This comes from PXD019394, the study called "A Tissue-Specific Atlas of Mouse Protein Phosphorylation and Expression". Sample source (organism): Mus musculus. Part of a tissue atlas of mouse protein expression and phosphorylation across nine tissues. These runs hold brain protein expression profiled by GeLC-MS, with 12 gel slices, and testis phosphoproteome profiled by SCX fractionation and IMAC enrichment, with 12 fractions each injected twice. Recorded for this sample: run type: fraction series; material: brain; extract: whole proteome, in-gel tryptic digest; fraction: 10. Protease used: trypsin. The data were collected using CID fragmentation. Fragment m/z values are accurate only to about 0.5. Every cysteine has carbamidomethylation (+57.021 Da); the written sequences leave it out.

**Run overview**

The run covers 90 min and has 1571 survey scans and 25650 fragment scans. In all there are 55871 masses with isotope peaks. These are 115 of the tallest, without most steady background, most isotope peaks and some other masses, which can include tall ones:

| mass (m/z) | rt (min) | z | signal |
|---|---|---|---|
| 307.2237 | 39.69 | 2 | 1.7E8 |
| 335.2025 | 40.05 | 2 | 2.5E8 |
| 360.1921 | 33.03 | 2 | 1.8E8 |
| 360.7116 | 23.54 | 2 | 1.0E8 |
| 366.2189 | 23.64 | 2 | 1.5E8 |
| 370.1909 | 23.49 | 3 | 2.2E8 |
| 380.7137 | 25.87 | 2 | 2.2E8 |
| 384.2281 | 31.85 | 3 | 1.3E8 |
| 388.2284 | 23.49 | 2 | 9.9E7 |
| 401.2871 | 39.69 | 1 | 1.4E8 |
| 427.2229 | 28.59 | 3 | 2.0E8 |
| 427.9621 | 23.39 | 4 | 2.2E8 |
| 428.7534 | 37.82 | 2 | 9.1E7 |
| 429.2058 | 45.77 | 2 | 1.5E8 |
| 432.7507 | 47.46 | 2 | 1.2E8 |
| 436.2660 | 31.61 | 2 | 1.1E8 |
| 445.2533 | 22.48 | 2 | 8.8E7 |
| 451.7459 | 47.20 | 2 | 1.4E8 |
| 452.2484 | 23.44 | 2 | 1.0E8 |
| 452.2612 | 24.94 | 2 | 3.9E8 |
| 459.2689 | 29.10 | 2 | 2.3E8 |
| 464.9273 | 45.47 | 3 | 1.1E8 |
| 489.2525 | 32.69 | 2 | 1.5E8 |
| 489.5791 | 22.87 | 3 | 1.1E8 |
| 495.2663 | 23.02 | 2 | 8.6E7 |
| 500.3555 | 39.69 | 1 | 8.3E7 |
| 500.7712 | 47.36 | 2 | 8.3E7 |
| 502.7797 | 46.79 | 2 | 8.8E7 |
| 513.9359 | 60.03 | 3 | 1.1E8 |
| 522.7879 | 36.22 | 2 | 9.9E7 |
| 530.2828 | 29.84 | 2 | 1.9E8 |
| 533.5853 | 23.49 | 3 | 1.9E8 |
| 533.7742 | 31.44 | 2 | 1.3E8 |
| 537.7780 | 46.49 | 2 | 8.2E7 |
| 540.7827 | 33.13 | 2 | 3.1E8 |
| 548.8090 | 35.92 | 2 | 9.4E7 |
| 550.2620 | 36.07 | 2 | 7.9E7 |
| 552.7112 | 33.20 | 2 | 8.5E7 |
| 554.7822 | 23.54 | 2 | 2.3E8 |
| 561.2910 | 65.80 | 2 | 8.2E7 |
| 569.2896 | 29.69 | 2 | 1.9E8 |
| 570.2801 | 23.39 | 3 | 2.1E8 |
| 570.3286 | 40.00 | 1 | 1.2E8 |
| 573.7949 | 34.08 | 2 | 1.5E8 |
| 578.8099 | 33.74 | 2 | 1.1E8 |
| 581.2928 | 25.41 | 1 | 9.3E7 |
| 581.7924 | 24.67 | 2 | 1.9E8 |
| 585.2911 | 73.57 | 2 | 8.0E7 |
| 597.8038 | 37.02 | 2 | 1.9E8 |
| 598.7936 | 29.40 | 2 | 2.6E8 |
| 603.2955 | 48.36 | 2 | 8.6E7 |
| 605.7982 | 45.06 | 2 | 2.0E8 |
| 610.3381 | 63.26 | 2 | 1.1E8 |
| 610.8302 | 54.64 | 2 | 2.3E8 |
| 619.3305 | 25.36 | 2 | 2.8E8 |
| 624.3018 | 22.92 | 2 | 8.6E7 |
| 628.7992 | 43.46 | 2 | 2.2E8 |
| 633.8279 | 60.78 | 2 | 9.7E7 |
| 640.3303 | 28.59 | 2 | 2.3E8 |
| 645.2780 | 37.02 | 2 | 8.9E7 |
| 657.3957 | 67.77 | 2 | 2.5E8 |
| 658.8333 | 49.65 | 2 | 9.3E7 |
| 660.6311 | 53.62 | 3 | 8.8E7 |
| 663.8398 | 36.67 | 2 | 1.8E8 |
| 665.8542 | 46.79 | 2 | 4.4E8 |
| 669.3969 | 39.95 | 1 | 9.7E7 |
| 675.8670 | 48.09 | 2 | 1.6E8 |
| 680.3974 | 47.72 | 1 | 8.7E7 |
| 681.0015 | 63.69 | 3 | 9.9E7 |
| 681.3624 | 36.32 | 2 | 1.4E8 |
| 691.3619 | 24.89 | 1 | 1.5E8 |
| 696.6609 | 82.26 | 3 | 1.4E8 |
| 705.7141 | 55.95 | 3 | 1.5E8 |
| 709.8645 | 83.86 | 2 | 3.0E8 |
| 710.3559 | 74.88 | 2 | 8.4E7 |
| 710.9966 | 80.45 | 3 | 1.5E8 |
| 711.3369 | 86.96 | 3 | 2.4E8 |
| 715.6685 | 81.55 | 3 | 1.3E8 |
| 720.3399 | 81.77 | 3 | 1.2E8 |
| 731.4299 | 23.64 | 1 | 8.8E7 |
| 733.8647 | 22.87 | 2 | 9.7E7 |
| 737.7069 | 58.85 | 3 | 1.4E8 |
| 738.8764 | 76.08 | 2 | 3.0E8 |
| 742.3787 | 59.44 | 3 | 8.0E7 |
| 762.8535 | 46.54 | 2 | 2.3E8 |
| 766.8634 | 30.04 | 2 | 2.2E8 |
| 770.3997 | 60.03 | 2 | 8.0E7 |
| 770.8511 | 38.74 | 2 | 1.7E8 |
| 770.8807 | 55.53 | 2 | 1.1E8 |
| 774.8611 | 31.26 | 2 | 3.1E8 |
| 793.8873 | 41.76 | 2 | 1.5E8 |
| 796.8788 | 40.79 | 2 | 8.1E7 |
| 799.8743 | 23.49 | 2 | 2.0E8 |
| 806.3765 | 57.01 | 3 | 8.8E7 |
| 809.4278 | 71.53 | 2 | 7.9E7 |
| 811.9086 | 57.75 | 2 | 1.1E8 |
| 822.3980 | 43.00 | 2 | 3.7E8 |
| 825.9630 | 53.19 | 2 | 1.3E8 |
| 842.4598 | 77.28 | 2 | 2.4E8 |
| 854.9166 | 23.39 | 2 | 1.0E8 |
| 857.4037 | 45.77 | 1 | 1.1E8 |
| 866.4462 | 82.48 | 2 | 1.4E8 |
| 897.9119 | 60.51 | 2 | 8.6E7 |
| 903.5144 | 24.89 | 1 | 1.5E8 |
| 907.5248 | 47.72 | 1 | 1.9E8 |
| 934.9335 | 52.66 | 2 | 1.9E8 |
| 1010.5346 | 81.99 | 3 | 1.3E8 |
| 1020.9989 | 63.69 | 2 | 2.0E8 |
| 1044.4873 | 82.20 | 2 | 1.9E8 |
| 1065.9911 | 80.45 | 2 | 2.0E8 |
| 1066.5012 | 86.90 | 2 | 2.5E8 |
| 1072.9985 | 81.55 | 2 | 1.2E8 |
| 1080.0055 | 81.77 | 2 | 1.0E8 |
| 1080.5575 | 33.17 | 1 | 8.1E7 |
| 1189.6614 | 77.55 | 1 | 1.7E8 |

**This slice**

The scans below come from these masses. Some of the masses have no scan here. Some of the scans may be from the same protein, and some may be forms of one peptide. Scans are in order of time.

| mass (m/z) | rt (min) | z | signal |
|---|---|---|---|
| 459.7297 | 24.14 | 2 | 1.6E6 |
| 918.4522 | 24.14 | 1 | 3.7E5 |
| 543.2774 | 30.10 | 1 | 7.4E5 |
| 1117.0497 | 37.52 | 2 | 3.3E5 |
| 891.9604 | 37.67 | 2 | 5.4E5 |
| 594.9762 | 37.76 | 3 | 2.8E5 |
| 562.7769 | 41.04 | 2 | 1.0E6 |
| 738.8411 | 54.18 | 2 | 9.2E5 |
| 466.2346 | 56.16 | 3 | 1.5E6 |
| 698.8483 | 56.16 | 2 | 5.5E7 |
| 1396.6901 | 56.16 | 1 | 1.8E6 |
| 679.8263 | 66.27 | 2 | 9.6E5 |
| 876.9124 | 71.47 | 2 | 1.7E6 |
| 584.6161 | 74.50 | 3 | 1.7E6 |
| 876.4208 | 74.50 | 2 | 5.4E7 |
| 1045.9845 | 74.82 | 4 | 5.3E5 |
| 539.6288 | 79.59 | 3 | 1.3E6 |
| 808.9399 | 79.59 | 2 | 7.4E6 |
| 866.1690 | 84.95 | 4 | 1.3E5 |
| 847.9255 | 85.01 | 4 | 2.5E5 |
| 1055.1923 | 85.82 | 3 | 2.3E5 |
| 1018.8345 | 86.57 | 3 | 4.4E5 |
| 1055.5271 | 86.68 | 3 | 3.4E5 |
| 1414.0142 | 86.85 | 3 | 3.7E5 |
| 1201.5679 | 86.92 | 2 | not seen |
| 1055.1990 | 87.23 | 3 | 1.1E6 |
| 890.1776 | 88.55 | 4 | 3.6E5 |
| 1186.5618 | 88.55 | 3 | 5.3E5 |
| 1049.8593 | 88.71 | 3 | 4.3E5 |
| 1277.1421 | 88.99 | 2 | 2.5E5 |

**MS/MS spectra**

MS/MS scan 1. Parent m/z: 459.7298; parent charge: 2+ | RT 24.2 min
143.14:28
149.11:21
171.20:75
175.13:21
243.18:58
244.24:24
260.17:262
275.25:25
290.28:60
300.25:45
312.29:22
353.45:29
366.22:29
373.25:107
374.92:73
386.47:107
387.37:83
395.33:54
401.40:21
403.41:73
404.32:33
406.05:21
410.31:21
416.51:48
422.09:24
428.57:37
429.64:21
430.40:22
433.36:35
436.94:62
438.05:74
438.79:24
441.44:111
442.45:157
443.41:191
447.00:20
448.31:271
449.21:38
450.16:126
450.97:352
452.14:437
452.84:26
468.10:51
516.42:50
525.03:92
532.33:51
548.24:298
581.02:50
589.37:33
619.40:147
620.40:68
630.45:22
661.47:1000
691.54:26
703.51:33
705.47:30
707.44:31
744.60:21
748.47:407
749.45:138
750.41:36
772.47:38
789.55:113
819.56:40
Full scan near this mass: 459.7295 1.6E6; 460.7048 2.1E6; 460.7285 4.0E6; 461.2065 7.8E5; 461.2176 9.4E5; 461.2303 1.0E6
Identified fragments:
- 175.13: y1 +R
- 290.28: y2 +D
- 403.41: y3 +L
- 532.33: y4 +E
- 619.40: y5 +S
- 748.47: y6 +Q[Deamidated]
- 819.56: y7 +A
- 171.20: b2 +VA
- 300.25: b3 +Q[Deamidated]
- 516.42: b5 +SE
- 143.14: a2
- 450.97: precursor-18^2
- 620.40: y5 iso1
- 749.45: y6 iso1
Top candidate: VAQ[Deamidated]SELDR
Chance of being right: 95%

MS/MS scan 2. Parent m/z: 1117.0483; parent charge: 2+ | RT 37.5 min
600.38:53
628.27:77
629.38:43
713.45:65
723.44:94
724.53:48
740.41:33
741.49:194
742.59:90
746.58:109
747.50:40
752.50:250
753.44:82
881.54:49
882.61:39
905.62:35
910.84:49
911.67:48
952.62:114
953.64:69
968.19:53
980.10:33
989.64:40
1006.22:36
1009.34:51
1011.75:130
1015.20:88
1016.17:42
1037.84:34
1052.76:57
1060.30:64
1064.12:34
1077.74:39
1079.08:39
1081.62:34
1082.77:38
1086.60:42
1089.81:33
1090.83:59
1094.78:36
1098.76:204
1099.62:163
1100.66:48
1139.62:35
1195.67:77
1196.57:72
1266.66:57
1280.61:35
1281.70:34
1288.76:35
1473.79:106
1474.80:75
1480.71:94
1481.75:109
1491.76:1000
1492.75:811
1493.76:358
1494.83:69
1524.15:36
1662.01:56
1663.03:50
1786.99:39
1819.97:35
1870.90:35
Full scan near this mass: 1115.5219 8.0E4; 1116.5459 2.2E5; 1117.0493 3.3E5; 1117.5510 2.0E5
Identified fragments:
- 752.50: y8
- 881.54: y9 +E
- 952.62: y10 +A
- 1081.62: y11 +E
- 1195.67: y13 +GG
- 1266.66: y14 +A
- 1491.76: y16 +PQ
- 746.58: y16^2
- 1662.01: y18 +GI
- 1819.97: y20 +SA
- 968.19: y21^2 +D
- 1011.75: y22^2 +S
- 628.27: b7
- 741.49: b8 +I
- 1094.78: b12
- 1280.61: b14 +GE
- 1480.71: b16 +AE
- 1015.20: b22^2
- 1473.79: y16-18
- 723.44: b8-18
- 1077.74: b12-17
- 600.38: a7
- 713.45: a8
- 724.53: b8-18 iso1
- 742.59: b8 iso1
- 753.44: y8 iso1
- 953.64: y10 iso1
- 1196.57: y13 iso1
- 1281.70: b14 iso1
- 1492.75: y16 iso1
- 1663.03: y18 iso1
Top candidate: LPSDSAGIPQAGGEAEPHATAAGK as its M+1 isotope
Chance of being right: 99%

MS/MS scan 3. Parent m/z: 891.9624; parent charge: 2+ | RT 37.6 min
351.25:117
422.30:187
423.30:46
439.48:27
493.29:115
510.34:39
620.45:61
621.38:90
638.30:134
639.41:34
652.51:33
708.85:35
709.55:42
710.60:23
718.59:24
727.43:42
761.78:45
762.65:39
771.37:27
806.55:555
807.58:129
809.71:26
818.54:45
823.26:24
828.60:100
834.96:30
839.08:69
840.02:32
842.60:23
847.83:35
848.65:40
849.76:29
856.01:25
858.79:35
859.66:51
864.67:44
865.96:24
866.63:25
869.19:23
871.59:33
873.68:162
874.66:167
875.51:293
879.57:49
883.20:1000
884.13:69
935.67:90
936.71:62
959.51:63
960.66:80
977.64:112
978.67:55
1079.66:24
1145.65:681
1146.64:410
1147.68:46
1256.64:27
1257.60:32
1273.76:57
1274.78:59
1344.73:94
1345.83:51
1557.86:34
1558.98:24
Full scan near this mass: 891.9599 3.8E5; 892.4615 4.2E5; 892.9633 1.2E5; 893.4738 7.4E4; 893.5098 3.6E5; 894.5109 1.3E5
Identified fragments:
- 652.51: y6
- 709.55: y7 +G
- 806.55: y8 +P
- 935.67: y9 +E
- 1145.65: y11 +PL
- 1273.76: y12 +Q
- 1344.73: y13 +A
- 1557.86: y16 +AAA
- 439.48: b5
- 510.34: b6 +A
- 638.30: b7 +Q
- 848.65: b9 +PL
- 977.64: b10 +E
- 1256.64: y12-17
- 351.25: b4-17
- 422.30: b5-17
- 493.29: b6-17
- 620.45: b7-18
- 621.38: b7-17
- 718.59: b8-17
- 959.51: b10-18
- 960.66: b10-17
- 883.20: precursor-18^2
- 423.30: b5-17 iso1
- 639.41: b7 iso1
- 710.60: y7 iso1
- 807.58: y8 iso1
- 936.71: y9 iso1
- 978.67: b10 iso1
- 1146.64: y11 iso1
- 1345.83: y13 iso1
- 1558.98: y16 iso1
Top candidate: QPAAAAQPLEPGPGPPER
Chance of being right: 99%

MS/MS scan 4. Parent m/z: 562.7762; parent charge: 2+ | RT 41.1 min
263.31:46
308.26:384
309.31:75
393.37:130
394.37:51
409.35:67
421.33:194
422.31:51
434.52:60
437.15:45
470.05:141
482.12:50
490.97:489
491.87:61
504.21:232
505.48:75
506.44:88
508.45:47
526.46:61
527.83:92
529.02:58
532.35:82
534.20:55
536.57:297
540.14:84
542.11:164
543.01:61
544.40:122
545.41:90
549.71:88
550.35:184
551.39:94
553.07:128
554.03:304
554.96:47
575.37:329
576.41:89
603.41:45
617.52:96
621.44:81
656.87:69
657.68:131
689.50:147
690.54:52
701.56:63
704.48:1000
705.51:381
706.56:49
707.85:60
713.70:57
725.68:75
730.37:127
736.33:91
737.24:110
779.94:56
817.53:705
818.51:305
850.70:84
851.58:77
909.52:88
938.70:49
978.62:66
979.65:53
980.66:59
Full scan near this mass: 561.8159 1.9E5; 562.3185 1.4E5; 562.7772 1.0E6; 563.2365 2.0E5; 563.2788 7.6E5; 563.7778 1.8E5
Identified fragments:
- 504.21: y4
- 575.37: y5 +A
- 704.48: y6 +E
- 817.53: y7 +I
- 409.35: y7^2
- 980.66: y8 +Y
- 490.97: y8^2
- 308.26: b3 +SGY
- 421.33: b4 +I
- 550.35: b5 +E
- 621.44: b6 +A
- 736.33: b7 +N[Deamidated]
- 978.62: b9 +EL
- 532.35: b5-18
- 603.41: b6-18
- 393.37: a4
- 554.03: precursor-18^2
- 422.31: b4 iso1
- 576.41: y5 iso1
- 705.51: y6 iso1
- 818.51: y7 iso1
Top candidate: SGYIEAN[Deamidated]ELK
Chance of being right: 98%

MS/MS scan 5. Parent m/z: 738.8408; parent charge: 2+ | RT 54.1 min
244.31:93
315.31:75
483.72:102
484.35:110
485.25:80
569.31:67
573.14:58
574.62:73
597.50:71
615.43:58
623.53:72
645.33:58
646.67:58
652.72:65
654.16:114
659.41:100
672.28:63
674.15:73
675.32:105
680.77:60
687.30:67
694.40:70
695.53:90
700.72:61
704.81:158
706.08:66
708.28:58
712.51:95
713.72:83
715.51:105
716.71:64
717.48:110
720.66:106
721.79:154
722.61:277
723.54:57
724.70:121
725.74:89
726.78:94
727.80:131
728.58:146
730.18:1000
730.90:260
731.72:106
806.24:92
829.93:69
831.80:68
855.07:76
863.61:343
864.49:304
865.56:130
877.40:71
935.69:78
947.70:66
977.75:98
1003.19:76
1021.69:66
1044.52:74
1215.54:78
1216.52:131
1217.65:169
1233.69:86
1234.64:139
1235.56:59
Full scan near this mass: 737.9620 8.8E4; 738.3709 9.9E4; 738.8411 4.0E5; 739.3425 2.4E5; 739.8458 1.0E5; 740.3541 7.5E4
Identified fragments:
- 244.31: y2 +PK
- 659.41: y6
- 806.24: y7 +F
- 863.61: y8 +G
- 315.31: b2 +QW
- 1233.69: b11
- 484.35: b4-17
- 654.16: b6-17
- 1215.54: b11-18
- 1216.52: b11-17
- 730.18: precursor-18^2
Top candidate: QWADIGFQGDDPK
Chance of being right: 75%

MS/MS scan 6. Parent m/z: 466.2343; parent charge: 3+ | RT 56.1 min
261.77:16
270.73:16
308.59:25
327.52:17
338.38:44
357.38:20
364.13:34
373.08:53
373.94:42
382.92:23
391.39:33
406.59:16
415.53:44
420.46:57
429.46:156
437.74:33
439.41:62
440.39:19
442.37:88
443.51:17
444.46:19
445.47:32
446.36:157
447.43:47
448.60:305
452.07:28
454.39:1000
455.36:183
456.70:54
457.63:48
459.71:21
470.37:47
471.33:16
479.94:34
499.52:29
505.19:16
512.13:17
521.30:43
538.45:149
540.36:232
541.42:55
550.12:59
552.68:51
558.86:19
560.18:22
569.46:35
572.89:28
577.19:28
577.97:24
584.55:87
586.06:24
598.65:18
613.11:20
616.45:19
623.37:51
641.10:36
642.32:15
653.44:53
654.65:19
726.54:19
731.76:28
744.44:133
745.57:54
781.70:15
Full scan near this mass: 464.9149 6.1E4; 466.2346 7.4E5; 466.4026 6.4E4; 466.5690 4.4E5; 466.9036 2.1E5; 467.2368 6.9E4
Identified fragments:
- 439.41: y3 +TYR
- 540.36: y4 +T
- 653.44: y5 +L
- 391.39: y6^2 +Q
- 744.44: b6
- 429.46: b7^2 +L
- 446.36: y7-18^2
- 440.39: y3 iso1
- 541.42: y4 iso1
- 745.57: b6 iso1
Top candidate: EMNIQQLTTYR
Chance of being right: 99%

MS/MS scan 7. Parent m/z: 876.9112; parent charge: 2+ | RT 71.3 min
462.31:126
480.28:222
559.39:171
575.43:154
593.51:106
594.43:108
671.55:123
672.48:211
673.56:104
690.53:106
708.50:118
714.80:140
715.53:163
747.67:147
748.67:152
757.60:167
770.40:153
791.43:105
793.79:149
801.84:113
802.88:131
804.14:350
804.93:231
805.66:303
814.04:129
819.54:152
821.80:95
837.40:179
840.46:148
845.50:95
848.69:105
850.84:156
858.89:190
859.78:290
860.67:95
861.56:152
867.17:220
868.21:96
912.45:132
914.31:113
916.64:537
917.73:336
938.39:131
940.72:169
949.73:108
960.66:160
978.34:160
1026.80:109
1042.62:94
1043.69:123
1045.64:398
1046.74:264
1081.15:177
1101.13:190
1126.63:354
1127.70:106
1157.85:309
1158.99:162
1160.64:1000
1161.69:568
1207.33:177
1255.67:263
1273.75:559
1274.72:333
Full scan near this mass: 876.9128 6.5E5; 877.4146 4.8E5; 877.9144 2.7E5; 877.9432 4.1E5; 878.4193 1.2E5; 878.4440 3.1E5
Identified fragments:
- 559.39: y5
- 672.48: y6 +L
- 916.64: y8 +N[Deamidated]E
- 1045.64: y9 +E
- 1160.64: y10 +D
- 1273.75: y11 +I
- 747.67: y13^2 +GY
- 480.28: b5
- 837.40: b8 +IDE
- 1255.67: y11-18
- 462.31: b5-18
- 673.56: y6 iso1
- 917.73: y8 iso1
- 1046.74: y9 iso1
- 1161.69: y10 iso1
- 1274.72: y11 iso1
Top candidate: DGSGYIDEN[Deamidated]ELDALLK
Chance of being right: 95%

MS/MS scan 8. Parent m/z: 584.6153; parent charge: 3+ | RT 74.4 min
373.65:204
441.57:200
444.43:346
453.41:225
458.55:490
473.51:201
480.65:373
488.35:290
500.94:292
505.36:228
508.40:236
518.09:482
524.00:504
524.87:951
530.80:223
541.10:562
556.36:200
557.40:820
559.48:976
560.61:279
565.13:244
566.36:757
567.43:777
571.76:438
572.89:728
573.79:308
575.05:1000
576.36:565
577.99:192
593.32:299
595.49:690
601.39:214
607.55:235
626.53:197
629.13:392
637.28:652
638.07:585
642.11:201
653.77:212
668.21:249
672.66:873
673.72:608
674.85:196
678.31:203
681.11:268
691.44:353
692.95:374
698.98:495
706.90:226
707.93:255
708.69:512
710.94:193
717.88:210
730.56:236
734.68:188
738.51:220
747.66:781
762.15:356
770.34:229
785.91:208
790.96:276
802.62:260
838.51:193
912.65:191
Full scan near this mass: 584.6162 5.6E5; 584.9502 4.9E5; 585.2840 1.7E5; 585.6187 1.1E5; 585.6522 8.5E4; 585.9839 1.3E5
Identified fragments:
- 373.65: y3 +LLK
- 444.43: y4 +A
- 559.48: y5 +D
- 672.66: y6 +L
- 458.55: y8^2 +NE
- 637.28: y11^2 +IDE
- 593.32: b6
- 708.69: b7 +D
- 541.10: b10^2 +ENE
- 560.61: y5 iso1
Top candidate: DGSGYIDENELDALLK
Chance of being right: 99%

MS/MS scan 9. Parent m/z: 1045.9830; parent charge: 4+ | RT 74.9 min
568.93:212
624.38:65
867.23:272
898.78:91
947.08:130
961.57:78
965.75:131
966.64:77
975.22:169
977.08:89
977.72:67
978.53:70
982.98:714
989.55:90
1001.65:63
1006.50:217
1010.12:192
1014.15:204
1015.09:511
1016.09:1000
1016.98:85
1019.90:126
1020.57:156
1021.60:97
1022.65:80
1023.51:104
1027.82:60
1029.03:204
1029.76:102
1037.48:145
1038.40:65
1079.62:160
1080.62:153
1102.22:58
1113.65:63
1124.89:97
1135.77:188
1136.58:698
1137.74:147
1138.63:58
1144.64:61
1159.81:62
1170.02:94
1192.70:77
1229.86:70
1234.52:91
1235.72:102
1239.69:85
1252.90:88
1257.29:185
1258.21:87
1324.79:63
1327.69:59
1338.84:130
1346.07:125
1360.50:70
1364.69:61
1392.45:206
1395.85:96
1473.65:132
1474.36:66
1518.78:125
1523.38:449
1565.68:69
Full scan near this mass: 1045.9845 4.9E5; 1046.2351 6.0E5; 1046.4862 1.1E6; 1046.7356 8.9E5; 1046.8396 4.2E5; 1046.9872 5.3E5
Identified fragments:
- 1136.58: y10
- 568.93: y10^2
- 1235.72: y11 +V
- 1015.09: y18^2
- 1027.82: b19^2
- 1234.52: b23^2
- 1327.69: b25^2 +EG
- 1392.45: b26^2 +E
- 1473.65: b27^2 +Y
- 982.98: b27^3
- 1523.38: b28^2 +V
- 1016.09: b28^3
- 1037.48: b10-17 or y28-18^3
- 1137.74: y10 iso1
Top candidate: SQGHGFITPEN[Deamidated]GSEDIFVHVSDIEGEYVPVEGDEVTYK
Chance of being right: 75%
Lower-ranked matches: SQ[Deamidated]GHGFITPENGSEDIFVHVSDIEGEYVPVEGDEVTYK, probability 10%

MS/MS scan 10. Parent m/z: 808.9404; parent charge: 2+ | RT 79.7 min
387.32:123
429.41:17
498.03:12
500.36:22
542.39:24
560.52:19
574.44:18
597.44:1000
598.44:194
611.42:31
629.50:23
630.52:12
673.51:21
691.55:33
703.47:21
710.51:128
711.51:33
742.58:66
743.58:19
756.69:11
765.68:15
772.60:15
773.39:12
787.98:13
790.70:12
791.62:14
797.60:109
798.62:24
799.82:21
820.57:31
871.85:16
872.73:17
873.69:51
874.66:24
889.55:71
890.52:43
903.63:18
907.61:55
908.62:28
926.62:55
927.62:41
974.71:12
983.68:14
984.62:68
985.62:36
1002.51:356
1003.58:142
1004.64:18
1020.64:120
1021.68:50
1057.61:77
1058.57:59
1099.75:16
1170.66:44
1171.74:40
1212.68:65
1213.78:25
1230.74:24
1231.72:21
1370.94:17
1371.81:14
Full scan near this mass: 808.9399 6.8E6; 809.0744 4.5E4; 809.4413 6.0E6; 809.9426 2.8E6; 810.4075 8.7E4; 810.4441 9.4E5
Identified fragments:
- 387.32: y3 +PDR
- 500.36: y4 +L
- 597.44: y5 +P
- 710.51: y6 +I
- 797.60: y7 +S
- 926.62: y8 +E
- 1057.61: y9 +M
- 1170.66: y10 +L
- 691.55: b6
- 820.57: b7 +E
- 907.61: b8 +S
- 1020.64: b9 +I
- 1230.74: b11 +PL
- 542.39: b5-18
- 673.51: b6-18
- 889.55: b8-18
- 1002.51: b9-18
- 1212.68: b11-18
- 598.44: y5 iso1
- 711.51: y6 iso1
- 798.62: y7 iso1
- 890.52: b8-18 iso1
- 927.62: y8 iso1
- 1003.58: b9-18 iso1
- 1021.68: b9 iso1
- 1058.57: y9 iso1
- 1171.74: y10 iso1
- 1231.72: b11 iso1
Top candidate: FVSILMESIPLPDR
Chance of being right: 99%

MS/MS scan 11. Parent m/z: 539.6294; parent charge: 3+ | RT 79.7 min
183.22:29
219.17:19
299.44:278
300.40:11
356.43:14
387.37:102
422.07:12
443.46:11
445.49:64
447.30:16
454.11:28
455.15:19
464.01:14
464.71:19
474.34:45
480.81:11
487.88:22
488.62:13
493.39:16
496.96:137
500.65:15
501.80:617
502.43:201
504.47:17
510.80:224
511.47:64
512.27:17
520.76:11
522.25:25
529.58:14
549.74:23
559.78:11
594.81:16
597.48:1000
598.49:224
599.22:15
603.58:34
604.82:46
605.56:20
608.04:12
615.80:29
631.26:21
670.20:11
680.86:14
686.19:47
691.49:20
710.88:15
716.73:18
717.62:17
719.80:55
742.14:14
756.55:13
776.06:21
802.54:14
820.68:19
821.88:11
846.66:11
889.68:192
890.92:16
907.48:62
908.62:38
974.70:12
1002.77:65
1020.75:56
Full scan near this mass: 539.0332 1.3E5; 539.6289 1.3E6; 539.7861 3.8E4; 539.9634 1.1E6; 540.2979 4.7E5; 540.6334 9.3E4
The same neutral mass as scan 10, in a different charge state and at about the same time. Recurring here: that scan's b8, b9, y3 and y5.
Identified fragments:
- 387.37: y3 +PDR
- 597.48: y5 +PL
- 299.44: y5^2
- 686.19: y12^2
- 907.48: b8
- 1020.75: b9 +I
- 510.80: b9^2
- 889.68: b8-18
- 445.49: b8-18^2
- 1002.77: b9-18
- 501.80: b9-18^2
- 598.49: y5 iso1
Top candidate: FVSILMESIPLPDR
Chance of being right: 99%

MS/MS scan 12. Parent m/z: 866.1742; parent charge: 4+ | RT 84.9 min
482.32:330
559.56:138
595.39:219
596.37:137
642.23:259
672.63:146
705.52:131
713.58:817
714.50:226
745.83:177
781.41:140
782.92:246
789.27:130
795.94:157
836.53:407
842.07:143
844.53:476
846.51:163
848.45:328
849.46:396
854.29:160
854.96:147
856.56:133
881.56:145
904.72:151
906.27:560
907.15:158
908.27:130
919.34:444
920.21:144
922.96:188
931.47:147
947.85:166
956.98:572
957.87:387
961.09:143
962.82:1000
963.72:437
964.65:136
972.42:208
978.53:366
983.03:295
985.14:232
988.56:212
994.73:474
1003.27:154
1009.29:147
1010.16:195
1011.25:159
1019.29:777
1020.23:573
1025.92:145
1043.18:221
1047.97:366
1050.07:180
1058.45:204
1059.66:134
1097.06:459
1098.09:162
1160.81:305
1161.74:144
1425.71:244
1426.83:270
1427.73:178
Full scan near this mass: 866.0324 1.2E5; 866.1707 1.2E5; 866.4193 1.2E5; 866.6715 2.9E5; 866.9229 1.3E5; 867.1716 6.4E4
Identified fragments:
- 482.32: y3 +CFR
- 595.39: y4 +L
- 1425.71: y11
- 713.58: y11^2
- 781.41: b7
- 842.07: b15^2
- 906.27: b16^2 +Q
- 962.82: b17^2 +I
- 642.23: b17^3
- 1010.16: b18-18^2
- 1019.29: b18^2 or y26^3
Top candidate: YDKN[Deamidated]SDGKIEM[Oxidation]AELAQILPTEENFLLCFR
Chance of being right: 40%
Lower-ranked matches: YDKNSDGKIEM[Oxidation]AELAQ[Deamidated]ILPTEENFLLCFR, probability 25%

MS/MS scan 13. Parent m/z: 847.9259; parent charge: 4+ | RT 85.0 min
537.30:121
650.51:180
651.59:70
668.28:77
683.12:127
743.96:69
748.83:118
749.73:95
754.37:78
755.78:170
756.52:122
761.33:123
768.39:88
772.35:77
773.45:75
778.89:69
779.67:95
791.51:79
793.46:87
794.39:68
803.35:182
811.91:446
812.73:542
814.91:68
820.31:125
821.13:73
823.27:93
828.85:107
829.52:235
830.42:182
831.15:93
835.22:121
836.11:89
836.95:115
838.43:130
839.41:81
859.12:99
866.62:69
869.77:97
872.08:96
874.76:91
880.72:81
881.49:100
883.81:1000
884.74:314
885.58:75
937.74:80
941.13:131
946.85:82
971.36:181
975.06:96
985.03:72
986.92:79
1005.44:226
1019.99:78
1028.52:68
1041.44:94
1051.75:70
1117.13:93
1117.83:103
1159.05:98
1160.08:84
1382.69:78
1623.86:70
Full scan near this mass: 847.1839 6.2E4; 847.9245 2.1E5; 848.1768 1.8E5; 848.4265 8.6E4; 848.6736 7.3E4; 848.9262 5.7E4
Identified fragments:
- 537.30: y4
- 650.51: y5 +L
- 748.83: y12^2
- 835.22: y14^2 +TA
- 883.81: y15^2 +P
- 811.91: b14^2
- 946.85: b17^2 +PTA
- 761.33: y6-18
- 651.59: y5 iso1
Top candidate: LMQDDLHIVDSLELPTADPQYLTELAQYR as its M+1 isotope
Chance of being right: 45%
Lower-ranked matches: LMQDDLHIVDSLELPTADPQ[Deamidated]YLTELAQYR, probability 20%; LMQ[Deamidated]DDLHIVDSLELPTADPQYLTELAQYR, probability 15%

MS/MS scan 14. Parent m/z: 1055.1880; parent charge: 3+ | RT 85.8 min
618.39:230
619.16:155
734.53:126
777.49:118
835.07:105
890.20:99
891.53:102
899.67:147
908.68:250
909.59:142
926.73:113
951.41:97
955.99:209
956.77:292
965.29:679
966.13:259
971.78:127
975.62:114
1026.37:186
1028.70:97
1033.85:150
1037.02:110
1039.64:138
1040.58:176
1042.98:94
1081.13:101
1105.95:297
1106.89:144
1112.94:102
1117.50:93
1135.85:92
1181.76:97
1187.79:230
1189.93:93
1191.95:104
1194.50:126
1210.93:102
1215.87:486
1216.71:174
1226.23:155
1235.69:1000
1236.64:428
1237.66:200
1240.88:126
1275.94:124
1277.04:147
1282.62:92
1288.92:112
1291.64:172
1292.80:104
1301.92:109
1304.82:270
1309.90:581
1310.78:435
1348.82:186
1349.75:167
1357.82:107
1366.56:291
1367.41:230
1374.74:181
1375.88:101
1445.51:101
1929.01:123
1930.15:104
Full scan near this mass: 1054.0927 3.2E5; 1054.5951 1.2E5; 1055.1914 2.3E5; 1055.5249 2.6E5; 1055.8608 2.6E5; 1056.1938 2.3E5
Identified fragments:
- 777.49: y6
- 1039.64: y8 +FD
- 1235.69: y10 +PV
- 618.39: y10^2
- 1348.82: y11 +L
- 1105.95: y19^2
- 1215.87: y21^2 +GY
- 1309.90: y23^2 +GM
- 1366.56: y24^2 +L
- 734.53: b7
- 908.68: b17^2
- 1929.01: b18 +L
- 965.29: b18^2
- 1194.50: b22^2
- 1445.51: b26^2
- 899.67: b17-18^2
- 955.99: b18-18^2
- 1236.64: y10 iso1
- 1349.75: y11 iso1
- 1930.15: b18 iso1
Top candidate: FDGILGMGYPHISVN[Deamidated]NVLPVFDNLM[Oxidation]QQK
Chance of being right: 45%
Lower-ranked matches: FDGILGMGYPHISVNN[Deamidated]VLPVFDNLM[Oxidation]QQK, probability 35%

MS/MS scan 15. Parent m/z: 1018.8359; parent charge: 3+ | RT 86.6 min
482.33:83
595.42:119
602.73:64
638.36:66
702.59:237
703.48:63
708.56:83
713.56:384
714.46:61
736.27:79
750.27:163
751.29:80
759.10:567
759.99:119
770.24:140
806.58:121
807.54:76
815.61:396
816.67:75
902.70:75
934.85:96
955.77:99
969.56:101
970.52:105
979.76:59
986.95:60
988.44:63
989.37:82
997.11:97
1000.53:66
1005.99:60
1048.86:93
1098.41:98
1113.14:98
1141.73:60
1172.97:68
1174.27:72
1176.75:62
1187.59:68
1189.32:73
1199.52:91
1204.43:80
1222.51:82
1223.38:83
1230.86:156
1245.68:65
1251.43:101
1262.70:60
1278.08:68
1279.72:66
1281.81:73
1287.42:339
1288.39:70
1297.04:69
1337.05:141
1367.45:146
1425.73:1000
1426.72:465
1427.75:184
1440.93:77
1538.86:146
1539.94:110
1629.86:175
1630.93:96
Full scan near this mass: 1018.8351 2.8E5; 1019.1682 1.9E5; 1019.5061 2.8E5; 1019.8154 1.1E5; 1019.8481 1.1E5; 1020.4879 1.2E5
Identified fragments:
- 482.33: y3 +CFR
- 595.42: y4 +L
- 708.56: y5 +L
- 969.56: y7 +NF
- 1425.73: y11
- 713.56: y11^2
- 1538.86: y12 +L
- 602.73: b11^2
- 638.36: b12^2 +A
- 702.59: b13^2 +Q
- 759.10: b14^2 +I
- 1629.86: b15 +L
- 815.61: b15^2
- 1174.27: b21^2
- 1230.86: b22^2 +L
- 1287.42: b23^2 +L
- 1367.45: b24^2 +C
- 1440.93: b25^2 +F
- 1187.59: b11-17
- 806.58: b15-18^2
- 1426.72: y11 iso1
- 1539.94: y12 iso1
- 1630.93: b15 iso1
Top candidate: NSDGKIEM[Oxidation]AELAQILPTEENFLLCFR
Chance of being right: 99%

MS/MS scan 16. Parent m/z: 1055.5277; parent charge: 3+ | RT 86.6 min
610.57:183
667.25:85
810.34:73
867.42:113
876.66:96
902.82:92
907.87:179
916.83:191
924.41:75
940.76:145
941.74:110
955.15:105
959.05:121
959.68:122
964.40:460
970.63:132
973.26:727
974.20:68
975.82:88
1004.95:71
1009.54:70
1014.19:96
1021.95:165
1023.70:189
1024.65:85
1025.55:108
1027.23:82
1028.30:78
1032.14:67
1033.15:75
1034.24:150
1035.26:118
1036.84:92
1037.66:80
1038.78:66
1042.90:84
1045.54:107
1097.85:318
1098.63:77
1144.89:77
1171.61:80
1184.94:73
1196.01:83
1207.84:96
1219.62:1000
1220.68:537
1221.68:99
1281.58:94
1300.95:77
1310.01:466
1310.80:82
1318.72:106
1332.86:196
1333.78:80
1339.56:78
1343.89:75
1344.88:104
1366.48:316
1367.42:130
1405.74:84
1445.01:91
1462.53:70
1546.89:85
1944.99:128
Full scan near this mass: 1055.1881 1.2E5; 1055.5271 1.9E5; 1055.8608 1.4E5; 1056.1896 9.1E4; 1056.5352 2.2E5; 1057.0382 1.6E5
Identified fragments:
- 876.66: y7
- 1023.70: y8 +F
- 1219.62: y10 +PV
- 610.57: y10^2
- 1332.86: y11 +L
- 667.25: y11^2
- 1546.89: y13 +N[Deamidated]V
- 1097.85: y19^2
- 1281.58: y22^2 +M[Oxidation]GY
- 1310.01: y23^2 +G
- 1366.48: y24^2 +L
- 970.63: b9
- 810.34: b15^2
- 867.42: b16^2 +N[Deamidated]
- 1021.95: b19^2 +VLP
- 1024.65: y8 iso1
- 1220.68: y10 iso1
- 1333.78: y11 iso1
Top candidate: FDGILGM[Oxidation]GYPHISVN[Deamidated]N[Deamidated]VLPVFDNLMQQK
Chance of being right: 50%
Lower-ranked matches: FDGILGM[Oxidation]GYPHISVNN[Deamidated]VLPVFDNLMQQK as its M+1 isotope, probability 10%

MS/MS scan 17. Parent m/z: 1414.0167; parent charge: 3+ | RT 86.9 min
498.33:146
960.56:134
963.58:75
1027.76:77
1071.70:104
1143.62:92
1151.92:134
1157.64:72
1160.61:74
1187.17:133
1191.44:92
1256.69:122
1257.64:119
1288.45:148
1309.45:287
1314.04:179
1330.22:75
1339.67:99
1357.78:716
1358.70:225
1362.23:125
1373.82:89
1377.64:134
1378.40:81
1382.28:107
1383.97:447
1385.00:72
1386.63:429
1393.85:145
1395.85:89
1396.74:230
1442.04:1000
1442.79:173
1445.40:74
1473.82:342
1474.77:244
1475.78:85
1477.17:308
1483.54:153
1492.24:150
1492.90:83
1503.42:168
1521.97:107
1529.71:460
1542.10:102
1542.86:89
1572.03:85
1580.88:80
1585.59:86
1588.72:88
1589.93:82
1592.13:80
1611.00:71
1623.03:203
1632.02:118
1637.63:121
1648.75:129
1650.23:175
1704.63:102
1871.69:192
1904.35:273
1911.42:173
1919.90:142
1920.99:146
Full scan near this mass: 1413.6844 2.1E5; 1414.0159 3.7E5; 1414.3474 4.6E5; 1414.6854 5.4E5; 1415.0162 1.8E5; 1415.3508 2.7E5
Identified fragments:
- 498.33: y4
- 1377.64: y10
- 1474.77: y11 +P
- 1920.99: y14 +PWY
- 1393.85: y23^2
- 1442.04: y24^2 +P
- 1492.90: y25^2 +T
- 1314.04: y35^3
- 1157.64: b12
- 1256.69: b13 +V
- 1357.78: b14 +T
- 1160.61: b24^2
- 1383.97: b27^2 +PWY
- 1650.23: b31^2
- 1339.67: b14-18
- 1151.92: b24-18^2
- 1257.64: b13 iso1
- 1358.70: b14 iso1
- 1475.78: y11 iso1
Top candidate: DADFGTVHGAVSVTPPAPTLLSGEPWYPWYSWQQ[Deamidated]PPER
Chance of being right: 45%
Lower-ranked matches: DADFGTVHGAVSVTPPAPTLLSGEPWYPWYSWQ[Deamidated]QPPER, probability 40%

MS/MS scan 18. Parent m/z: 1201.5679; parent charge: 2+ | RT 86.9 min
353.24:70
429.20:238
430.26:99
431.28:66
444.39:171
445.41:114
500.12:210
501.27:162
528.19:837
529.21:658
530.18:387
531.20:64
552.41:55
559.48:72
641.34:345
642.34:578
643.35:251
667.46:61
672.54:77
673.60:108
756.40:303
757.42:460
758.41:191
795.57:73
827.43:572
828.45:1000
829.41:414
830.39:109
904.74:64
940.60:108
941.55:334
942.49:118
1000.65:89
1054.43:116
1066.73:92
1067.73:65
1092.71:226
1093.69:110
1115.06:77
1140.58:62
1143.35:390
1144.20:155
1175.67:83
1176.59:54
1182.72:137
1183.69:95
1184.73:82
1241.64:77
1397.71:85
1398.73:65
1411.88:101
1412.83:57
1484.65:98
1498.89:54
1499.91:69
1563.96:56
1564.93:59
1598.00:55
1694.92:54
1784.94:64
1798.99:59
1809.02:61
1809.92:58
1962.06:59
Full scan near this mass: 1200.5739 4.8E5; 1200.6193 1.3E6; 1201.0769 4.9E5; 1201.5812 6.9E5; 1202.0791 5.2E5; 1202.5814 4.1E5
Identified fragments:
- 552.41: y4
- 667.46: y5 +D
- 795.57: y6 +K
- 1092.71: y9 +ALL
- 1564.93: y13
- 1809.02: y15 +DE
- 1115.06: y19^2
- 1143.35: y20^2 +G
- 1093.69: y9 iso1
- 1809.92: y15 iso1
Top candidate: DGSGYIDEN[Deamidated]ELDALLKDLYEK as its M+1 isotope
Chance of being right: 60%

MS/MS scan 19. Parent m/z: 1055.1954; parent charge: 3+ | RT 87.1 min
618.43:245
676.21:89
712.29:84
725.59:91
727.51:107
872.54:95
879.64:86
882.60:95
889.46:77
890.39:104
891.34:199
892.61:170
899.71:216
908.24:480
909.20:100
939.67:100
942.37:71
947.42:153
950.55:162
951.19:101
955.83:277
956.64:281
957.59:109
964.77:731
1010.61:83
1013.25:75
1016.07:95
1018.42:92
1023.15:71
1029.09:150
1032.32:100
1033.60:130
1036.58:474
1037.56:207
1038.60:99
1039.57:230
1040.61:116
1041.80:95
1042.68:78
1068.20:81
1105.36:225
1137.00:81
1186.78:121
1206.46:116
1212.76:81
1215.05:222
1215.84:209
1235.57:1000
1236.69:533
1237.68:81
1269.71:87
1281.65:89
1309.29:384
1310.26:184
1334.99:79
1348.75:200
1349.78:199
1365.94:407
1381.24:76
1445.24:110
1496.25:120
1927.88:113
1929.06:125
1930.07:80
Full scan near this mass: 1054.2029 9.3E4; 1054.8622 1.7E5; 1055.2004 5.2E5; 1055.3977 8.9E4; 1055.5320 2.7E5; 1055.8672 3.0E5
Identified fragments:
- 892.61: y7
- 1039.57: y8 +F
- 1235.57: y10 +PV
- 618.43: y10^2
- 1348.75: y11 +L
- 1309.29: y23^2
- 1365.94: y24^2 +L
- 908.24: b17^2
- 964.77: b18^2 +L
- 1137.00: b21^2 +PVF
- 1381.24: b25^2
- 1445.24: b26^2 +Q
- 879.64: y15-18^2
- 1033.60: b10-18
- 899.71: b17-18^2
- 1040.61: y8 iso1
- 1236.69: y10 iso1
- 1349.78: y11 iso1
Top candidate: FDGILGMGYPHISVN[Deamidated]NVLPVFDNLM[Oxidation]QQK
Chance of being right: 30%
Lower-ranked matches: FDGILGMGYPHISVNNVLPVFDNLM[Oxidation]QQK as its M+1 isotope, probability 20%; FDGILGMGYPHISVNN[Deamidated]VLPVFDNLM[Oxidation]QQK, probability 20%

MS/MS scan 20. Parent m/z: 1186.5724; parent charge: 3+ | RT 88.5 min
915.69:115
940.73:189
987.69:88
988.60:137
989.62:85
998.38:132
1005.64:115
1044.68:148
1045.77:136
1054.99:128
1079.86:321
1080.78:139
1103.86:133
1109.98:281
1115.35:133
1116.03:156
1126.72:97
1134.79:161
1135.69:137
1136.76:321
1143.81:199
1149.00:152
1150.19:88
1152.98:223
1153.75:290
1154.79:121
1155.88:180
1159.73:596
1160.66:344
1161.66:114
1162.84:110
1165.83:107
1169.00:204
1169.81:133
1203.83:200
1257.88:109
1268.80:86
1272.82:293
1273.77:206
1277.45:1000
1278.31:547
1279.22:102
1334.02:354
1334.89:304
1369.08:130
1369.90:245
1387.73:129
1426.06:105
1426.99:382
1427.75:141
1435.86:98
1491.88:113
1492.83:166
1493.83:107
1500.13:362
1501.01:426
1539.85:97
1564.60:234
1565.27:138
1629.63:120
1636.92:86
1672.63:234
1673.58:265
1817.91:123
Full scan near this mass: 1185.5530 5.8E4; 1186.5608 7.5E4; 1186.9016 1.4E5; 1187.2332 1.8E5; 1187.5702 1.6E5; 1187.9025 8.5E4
Identified fragments:
- 915.69: y8
- 1044.68: y9 +E
- 1159.73: y10 +D
- 1272.82: y11 +I
- 1435.86: y12 +Y
- 1492.83: y13 +G
- 1636.92: y15 +GS
- 940.73: y17^2 +KD
- 998.38: y18^2 +D
- 1079.86: y19^2 +Y
- 1203.83: y21^2 +TF
- 1277.45: y22^2 +F
- 1334.02: y23^2 +I
- 1500.13: y26^2 +FNA
- 1564.60: y27^2 +E
- 1672.63: y29^2 +SE
- 1005.64: b9
- 1143.81: b20^2
- 1257.88: b22^2 +ID
- 988.60: b9-17
- 1134.79: b20-18^2 or b10-18
- 989.62: b9-17 iso1
- 1160.66: y10 iso1
- 1273.77: y11 iso1
- 1493.83: y13 iso1
Top candidate: LTSEEFNAIFTFYDKDGSGYIDENELDALLK
Chance of being right: 99%

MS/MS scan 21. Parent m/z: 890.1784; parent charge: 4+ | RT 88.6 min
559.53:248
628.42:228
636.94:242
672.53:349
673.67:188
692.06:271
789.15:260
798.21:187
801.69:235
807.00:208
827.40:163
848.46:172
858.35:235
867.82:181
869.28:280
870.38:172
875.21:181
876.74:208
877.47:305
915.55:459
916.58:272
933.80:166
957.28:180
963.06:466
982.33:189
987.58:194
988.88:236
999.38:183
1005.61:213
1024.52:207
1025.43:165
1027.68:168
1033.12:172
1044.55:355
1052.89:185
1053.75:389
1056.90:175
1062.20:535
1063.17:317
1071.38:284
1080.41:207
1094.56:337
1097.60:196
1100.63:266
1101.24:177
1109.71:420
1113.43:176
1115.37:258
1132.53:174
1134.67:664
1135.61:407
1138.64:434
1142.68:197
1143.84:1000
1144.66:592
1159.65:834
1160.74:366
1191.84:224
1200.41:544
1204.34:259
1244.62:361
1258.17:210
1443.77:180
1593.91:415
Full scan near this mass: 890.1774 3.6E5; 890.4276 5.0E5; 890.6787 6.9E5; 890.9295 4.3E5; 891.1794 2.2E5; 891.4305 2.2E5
Same neutral mass as scan 20, in a different charge state and at about the same time. The peaks in common include that scan's b9, b20^2, y8, y9 and y10.
Identified fragments:
- 559.53: y5
- 672.53: y6 +L
- 801.69: y7 +E
- 915.55: y8 +N
- 1044.55: y9 +E
- 1159.65: y10 +D
- 636.94: y11^2 +I
- 876.74: y16^2
- 1115.37: y29^3
- 1005.61: b9
- 1062.20: b19^2
- 1143.84: b20^2 +Y
- 1200.41: b21^2 +I
- 1443.77: b25^2
- 1142.68: y10-17
- 987.58: b9-18
- 1024.52: b18-18^2
- 1134.67: b20-18^2 or b10-18
- 673.67: y6 iso1
- 916.58: y8 iso1
- 1160.74: y10 iso1
Top candidate: LTSEEFNAIFTFYDKDGSGYIDENELDALLK
Chance of being right: 90%

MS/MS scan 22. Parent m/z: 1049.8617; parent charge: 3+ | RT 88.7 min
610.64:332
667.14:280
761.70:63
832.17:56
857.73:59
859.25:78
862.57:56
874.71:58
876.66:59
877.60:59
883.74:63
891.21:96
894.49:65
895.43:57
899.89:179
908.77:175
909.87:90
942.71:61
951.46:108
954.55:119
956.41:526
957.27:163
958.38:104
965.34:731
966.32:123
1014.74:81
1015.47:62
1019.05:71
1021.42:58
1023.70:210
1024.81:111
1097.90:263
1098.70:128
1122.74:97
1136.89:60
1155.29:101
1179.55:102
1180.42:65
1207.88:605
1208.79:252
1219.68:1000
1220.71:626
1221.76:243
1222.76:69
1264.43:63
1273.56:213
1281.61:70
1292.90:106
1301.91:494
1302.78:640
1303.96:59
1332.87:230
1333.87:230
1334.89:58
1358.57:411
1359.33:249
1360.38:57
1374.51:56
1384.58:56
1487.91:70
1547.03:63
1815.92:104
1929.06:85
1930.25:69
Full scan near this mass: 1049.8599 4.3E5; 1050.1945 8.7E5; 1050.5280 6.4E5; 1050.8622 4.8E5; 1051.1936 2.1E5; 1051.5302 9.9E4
Identified fragments:
- 761.70: y6
- 876.66: y7 +D
- 1023.70: y8 +F
- 1122.74: y9 +V
- 1219.68: y10 +P
- 610.64: y10^2
- 1332.87: y11 +L
- 667.14: y11^2
- 1547.03: y13 +N[Deamidated]V
- 1097.90: y19^2
- 1179.55: y20^2 +Y
- 1207.88: y21^2 +G
- 1273.56: y22^2 +M
- 1358.57: y24^2 +LG
- 954.55: b9
- 1487.91: b14
- 859.25: b16^2 +NN[Deamidated]
- 1815.92: b17 +V
- 908.77: b17^2
- 1929.06: b18 +L
- 965.34: b18^2
- 1136.89: b21^2 +PVF
- 1264.43: y22-18^2
- 1292.90: y23-18^2
- 956.41: b18-18^2
- 1301.91: y23^2 or b12
- 1024.81: y8 iso1
- 1220.71: y10 iso1
- 1333.87: y11 iso1
- 1930.25: b18 iso1
Top candidate: FDGILGMGYPHISVNN[Deamidated]VLPVFDNLMQQK
Chance of being right: 55%
Lower-ranked matches: FDGILGMGYPHISVN[Deamidated]NVLPVFDNLMQQK, probability 30%

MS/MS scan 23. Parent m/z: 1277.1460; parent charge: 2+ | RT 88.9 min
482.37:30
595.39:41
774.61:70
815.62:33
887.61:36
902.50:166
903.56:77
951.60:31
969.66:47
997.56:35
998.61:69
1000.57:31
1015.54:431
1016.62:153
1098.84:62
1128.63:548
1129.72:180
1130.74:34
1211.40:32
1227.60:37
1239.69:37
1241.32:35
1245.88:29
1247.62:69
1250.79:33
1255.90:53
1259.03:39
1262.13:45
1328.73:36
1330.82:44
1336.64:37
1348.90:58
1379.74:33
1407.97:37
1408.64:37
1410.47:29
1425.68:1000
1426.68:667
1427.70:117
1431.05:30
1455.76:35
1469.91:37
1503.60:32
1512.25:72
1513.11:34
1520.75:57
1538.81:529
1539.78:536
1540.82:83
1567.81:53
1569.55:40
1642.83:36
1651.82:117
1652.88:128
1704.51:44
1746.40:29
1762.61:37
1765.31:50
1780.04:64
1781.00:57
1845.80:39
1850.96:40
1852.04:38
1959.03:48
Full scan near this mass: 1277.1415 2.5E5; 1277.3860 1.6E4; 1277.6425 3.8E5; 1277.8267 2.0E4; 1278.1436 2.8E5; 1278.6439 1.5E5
Relative to scan 15, the neutral mass is about 501.21 Da lighter. Shared peaks include scan 15's y3, y4, y7, y11 and y12. Moved by the same mass: scan 15's b15 to 1128.63 (b10 here).
Identified fragments:
- 482.37: y3 +CFR
- 595.39: y4 +L
- 969.66: y7 +NFL
- 1227.60: y9 +EE
- 1328.73: y10 +T
- 1425.68: y11 +P
- 1538.81: y12 +L
- 1651.82: y13 +I
- 1780.04: y14 +Q
- 1850.96: y15 +A
- 902.50: b8
- 1015.54: b9 +I
- 1128.63: b10 +L
- 1455.76: b13 +PTE
- 1845.80: b16 +ENF
- 1959.03: b17 +L
- 951.60: y7-18
- 1408.64: y11-17
- 1520.75: y12-18
- 997.56: b9-18
- 998.61: b9-17
- 1567.81: b14-17
- 903.56: b8 iso1
- 1016.62: b9 iso1
- 1129.72: b10 iso1
- 1426.68: y11 iso1
- 1539.78: y12 iso1
- 1652.88: y13 iso1
- 1781.00: y14 iso1
- 1852.04: y15 iso1
Top candidate: IEM[Oxidation]AELAQILPTEENFLLCFR
Chance of being right: 99%

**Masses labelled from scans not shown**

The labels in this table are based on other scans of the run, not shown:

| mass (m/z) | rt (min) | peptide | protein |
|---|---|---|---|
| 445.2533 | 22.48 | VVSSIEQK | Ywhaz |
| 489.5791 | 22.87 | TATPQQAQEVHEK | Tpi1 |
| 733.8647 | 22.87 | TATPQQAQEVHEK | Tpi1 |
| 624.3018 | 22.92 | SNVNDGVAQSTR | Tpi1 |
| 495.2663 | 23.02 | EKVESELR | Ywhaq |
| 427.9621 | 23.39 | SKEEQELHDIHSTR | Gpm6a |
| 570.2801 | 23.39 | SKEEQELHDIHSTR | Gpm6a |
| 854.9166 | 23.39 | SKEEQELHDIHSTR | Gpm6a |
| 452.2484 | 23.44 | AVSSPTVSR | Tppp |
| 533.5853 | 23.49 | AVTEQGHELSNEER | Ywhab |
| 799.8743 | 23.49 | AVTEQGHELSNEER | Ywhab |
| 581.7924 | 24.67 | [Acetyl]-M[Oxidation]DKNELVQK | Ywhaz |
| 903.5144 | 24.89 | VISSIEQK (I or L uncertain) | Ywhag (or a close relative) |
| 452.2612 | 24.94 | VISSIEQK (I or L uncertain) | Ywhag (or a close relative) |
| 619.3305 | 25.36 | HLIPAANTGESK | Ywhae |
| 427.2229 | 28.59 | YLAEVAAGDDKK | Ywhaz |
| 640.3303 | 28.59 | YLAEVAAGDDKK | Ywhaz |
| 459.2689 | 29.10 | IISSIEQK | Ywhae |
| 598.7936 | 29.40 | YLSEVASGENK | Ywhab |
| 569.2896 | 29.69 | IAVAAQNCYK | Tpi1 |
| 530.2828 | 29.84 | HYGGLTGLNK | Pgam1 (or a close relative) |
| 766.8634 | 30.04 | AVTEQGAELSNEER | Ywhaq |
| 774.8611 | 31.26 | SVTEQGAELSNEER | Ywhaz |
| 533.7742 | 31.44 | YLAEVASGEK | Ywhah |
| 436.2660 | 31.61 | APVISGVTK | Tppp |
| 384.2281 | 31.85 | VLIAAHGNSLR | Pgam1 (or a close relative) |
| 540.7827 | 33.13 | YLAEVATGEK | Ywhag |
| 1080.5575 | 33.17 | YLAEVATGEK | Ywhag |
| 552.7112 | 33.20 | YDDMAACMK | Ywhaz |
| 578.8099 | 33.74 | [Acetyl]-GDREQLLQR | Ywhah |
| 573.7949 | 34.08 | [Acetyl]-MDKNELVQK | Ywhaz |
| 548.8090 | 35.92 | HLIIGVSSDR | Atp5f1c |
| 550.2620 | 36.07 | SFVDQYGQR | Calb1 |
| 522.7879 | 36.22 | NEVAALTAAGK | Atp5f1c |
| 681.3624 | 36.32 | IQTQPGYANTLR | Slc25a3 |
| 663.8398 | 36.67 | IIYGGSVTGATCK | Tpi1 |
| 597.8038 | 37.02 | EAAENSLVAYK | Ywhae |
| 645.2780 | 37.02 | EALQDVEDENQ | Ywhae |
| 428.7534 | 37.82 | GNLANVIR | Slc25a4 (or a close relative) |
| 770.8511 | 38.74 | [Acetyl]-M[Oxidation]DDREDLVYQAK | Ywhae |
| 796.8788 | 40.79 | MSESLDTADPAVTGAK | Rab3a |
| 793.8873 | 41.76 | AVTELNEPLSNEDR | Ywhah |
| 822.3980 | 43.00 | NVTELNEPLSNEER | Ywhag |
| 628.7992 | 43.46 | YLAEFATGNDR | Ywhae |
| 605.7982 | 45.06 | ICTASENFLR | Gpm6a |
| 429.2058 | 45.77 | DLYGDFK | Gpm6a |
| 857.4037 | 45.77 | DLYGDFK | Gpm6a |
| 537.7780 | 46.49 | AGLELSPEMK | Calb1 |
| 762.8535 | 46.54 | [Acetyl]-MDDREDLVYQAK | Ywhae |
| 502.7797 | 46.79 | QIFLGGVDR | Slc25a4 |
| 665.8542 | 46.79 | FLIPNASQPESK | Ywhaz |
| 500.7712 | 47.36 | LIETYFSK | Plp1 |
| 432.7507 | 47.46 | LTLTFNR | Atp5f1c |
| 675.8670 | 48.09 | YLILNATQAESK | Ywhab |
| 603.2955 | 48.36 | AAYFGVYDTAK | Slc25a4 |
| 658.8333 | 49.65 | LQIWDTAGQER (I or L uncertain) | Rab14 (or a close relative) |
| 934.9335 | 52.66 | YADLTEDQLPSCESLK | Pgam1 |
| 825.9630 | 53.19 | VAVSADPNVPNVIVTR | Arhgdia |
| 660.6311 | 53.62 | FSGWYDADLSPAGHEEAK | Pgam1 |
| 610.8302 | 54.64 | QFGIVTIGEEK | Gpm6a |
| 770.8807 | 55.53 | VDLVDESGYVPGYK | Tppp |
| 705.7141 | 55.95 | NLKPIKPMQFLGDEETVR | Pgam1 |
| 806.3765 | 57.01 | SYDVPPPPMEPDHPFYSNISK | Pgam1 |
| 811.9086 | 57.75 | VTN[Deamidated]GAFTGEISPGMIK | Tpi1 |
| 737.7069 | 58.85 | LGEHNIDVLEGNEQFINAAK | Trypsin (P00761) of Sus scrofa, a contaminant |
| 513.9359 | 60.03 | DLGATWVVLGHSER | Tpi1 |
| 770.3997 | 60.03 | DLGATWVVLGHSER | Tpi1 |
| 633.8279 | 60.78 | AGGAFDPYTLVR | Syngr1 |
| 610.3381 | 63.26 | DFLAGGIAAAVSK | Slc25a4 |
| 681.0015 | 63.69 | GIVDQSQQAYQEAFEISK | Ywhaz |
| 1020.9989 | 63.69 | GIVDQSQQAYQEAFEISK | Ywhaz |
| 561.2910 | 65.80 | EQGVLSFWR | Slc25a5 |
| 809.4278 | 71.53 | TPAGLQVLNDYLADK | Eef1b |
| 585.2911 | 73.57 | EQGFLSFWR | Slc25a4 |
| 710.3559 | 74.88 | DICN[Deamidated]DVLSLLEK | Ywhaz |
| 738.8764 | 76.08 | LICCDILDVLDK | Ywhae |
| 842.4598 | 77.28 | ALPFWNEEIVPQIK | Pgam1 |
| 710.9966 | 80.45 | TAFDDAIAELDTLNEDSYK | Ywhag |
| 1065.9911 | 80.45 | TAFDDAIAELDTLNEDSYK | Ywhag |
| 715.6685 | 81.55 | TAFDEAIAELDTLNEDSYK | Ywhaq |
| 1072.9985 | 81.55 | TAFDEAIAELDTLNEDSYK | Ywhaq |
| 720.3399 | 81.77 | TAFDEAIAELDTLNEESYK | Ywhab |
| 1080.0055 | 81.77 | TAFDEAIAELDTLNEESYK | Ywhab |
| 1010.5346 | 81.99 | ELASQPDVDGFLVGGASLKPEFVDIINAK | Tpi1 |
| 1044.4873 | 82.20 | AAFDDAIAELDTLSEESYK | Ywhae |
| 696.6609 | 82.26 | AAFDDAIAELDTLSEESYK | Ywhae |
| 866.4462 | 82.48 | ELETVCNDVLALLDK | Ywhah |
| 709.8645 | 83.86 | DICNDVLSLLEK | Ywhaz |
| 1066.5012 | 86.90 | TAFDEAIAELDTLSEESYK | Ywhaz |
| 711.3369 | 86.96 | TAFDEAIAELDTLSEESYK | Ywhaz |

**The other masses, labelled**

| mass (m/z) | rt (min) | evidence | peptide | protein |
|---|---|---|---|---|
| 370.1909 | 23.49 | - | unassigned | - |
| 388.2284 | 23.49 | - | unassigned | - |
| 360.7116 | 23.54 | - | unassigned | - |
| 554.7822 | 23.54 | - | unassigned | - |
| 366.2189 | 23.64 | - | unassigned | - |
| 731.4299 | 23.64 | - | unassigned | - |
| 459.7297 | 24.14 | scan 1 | VAQ[Deamidated]SELDR | Elmod2 |
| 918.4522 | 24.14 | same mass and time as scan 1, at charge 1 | VAQ[Deamidated]SELDR | Elmod2 |
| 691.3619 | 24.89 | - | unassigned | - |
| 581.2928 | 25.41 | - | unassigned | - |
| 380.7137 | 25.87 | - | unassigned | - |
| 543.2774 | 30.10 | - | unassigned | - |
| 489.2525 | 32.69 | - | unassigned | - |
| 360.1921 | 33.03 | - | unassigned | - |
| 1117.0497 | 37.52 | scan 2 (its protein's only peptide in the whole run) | LPSDSAGIPQAGGEAEPHATAAGK as its M+1 isotope | Zbtb18 (rests on one peptide) |
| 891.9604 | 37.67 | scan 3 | QPAAAAQPLEPGPGPPER | Kctd2 |
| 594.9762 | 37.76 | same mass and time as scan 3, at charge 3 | QPAAAAQPLEPGPGPPER | Kctd2 |
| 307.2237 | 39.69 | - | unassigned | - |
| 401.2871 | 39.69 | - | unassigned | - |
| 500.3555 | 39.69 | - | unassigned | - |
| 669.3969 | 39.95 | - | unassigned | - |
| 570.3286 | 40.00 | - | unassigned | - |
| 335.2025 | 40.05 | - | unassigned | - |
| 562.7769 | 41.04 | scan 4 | SGYIEAN[Deamidated]ELK | Calb2 |
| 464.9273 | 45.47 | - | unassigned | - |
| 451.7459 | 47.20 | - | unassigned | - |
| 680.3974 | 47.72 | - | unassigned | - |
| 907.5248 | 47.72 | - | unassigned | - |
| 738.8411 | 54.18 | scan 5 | QWADIGFQGDDPK (uncertain) | Elmod2, if the peptide is right |
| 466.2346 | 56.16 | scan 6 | EMNIQQLTTYR | Calb2 |
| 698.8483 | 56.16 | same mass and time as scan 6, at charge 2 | EMNIQQLTTYR | Calb2 |
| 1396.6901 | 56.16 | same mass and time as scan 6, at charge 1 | EMNIQQLTTYR | Calb2 |
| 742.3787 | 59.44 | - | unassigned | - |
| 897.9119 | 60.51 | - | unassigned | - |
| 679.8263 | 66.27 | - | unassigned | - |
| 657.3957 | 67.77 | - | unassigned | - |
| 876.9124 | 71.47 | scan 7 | DGSGYIDEN[Deamidated]ELDALLK | Calb2 |
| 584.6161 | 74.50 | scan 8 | DGSGYIDENELDALLK | Calb2 |
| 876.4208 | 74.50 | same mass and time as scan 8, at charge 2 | DGSGYIDENELDALLK | Calb2 |
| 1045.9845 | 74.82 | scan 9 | SQGHGFITPEN[Deamidated]GSEDIFVHVSDIEGEYVPVEGDEVTYK (site uncertain) | Csdc2 |
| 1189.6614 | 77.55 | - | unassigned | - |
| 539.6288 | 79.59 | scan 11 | FVSILMESIPLPDR | Pnp |
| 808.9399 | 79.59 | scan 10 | FVSILMESIPLPDR | Pnp |
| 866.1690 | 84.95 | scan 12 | YDKN[Deamidated]SDGKIEM[Oxidation]AELAQILPTEENFLLCFR (only a guess) | Calb2, if the peptide is right |
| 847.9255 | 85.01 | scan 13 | LMQDDLHIVDSLELPTADPQYLTELAQYR as its M+1 isotope (modification uncertain) | Mrpl4 |
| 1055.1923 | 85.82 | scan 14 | FDGILGMGYPHISVN[Deamidated]NVLPVFDNLM[Oxidation]QQK (site uncertain) | Ctsd |
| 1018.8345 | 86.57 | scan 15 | NSDGKIEM[Oxidation]AELAQILPTEENFLLCFR | Calb2 |
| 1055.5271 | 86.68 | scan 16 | FDGILGM[Oxidation]GYPHISVN[Deamidated]N[Deamidated]VLPVFDNLMQQK (only a guess) | Ctsd, if the peptide is right |
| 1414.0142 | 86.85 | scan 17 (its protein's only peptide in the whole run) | DADFGTVHGAVSVTPPAPTLLSGEPWYPWYSWQQ[Deamidated]PPER (site uncertain) | Mrps18b (rests on one peptide) |
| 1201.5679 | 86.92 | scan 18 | DGSGYIDEN[Deamidated]ELDALLKDLYEK as its M+1 isotope (uncertain) | Calb2, if the peptide is right |
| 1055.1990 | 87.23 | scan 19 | FDGILGMGYPHISVN[Deamidated]NVLPVFDNLM[Oxidation]QQK (only a guess) | Ctsd, if the peptide is right |
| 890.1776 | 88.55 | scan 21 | LTSEEFNAIFTFYDKDGSGYIDENELDALLK | Calb2 |
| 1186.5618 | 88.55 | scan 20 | LTSEEFNAIFTFYDKDGSGYIDENELDALLK | Calb2 |
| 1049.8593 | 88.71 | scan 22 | FDGILGMGYPHISVNN[Deamidated]VLPVFDNLMQQK (site uncertain) | Ctsd |
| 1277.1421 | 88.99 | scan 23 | IEM[Oxidation]AELAQILPTEENFLLCFR | Calb2 |

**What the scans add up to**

- Scans 4, 6, 7, 8, 15, 20, 21 and 23: 6 peptides of Calretinin (Calb2, Q08331). These scans cover residues 78-103, 124-133, 195-225 and 234-244 of its 271 residues. Scans 12 and 18 may belong here too.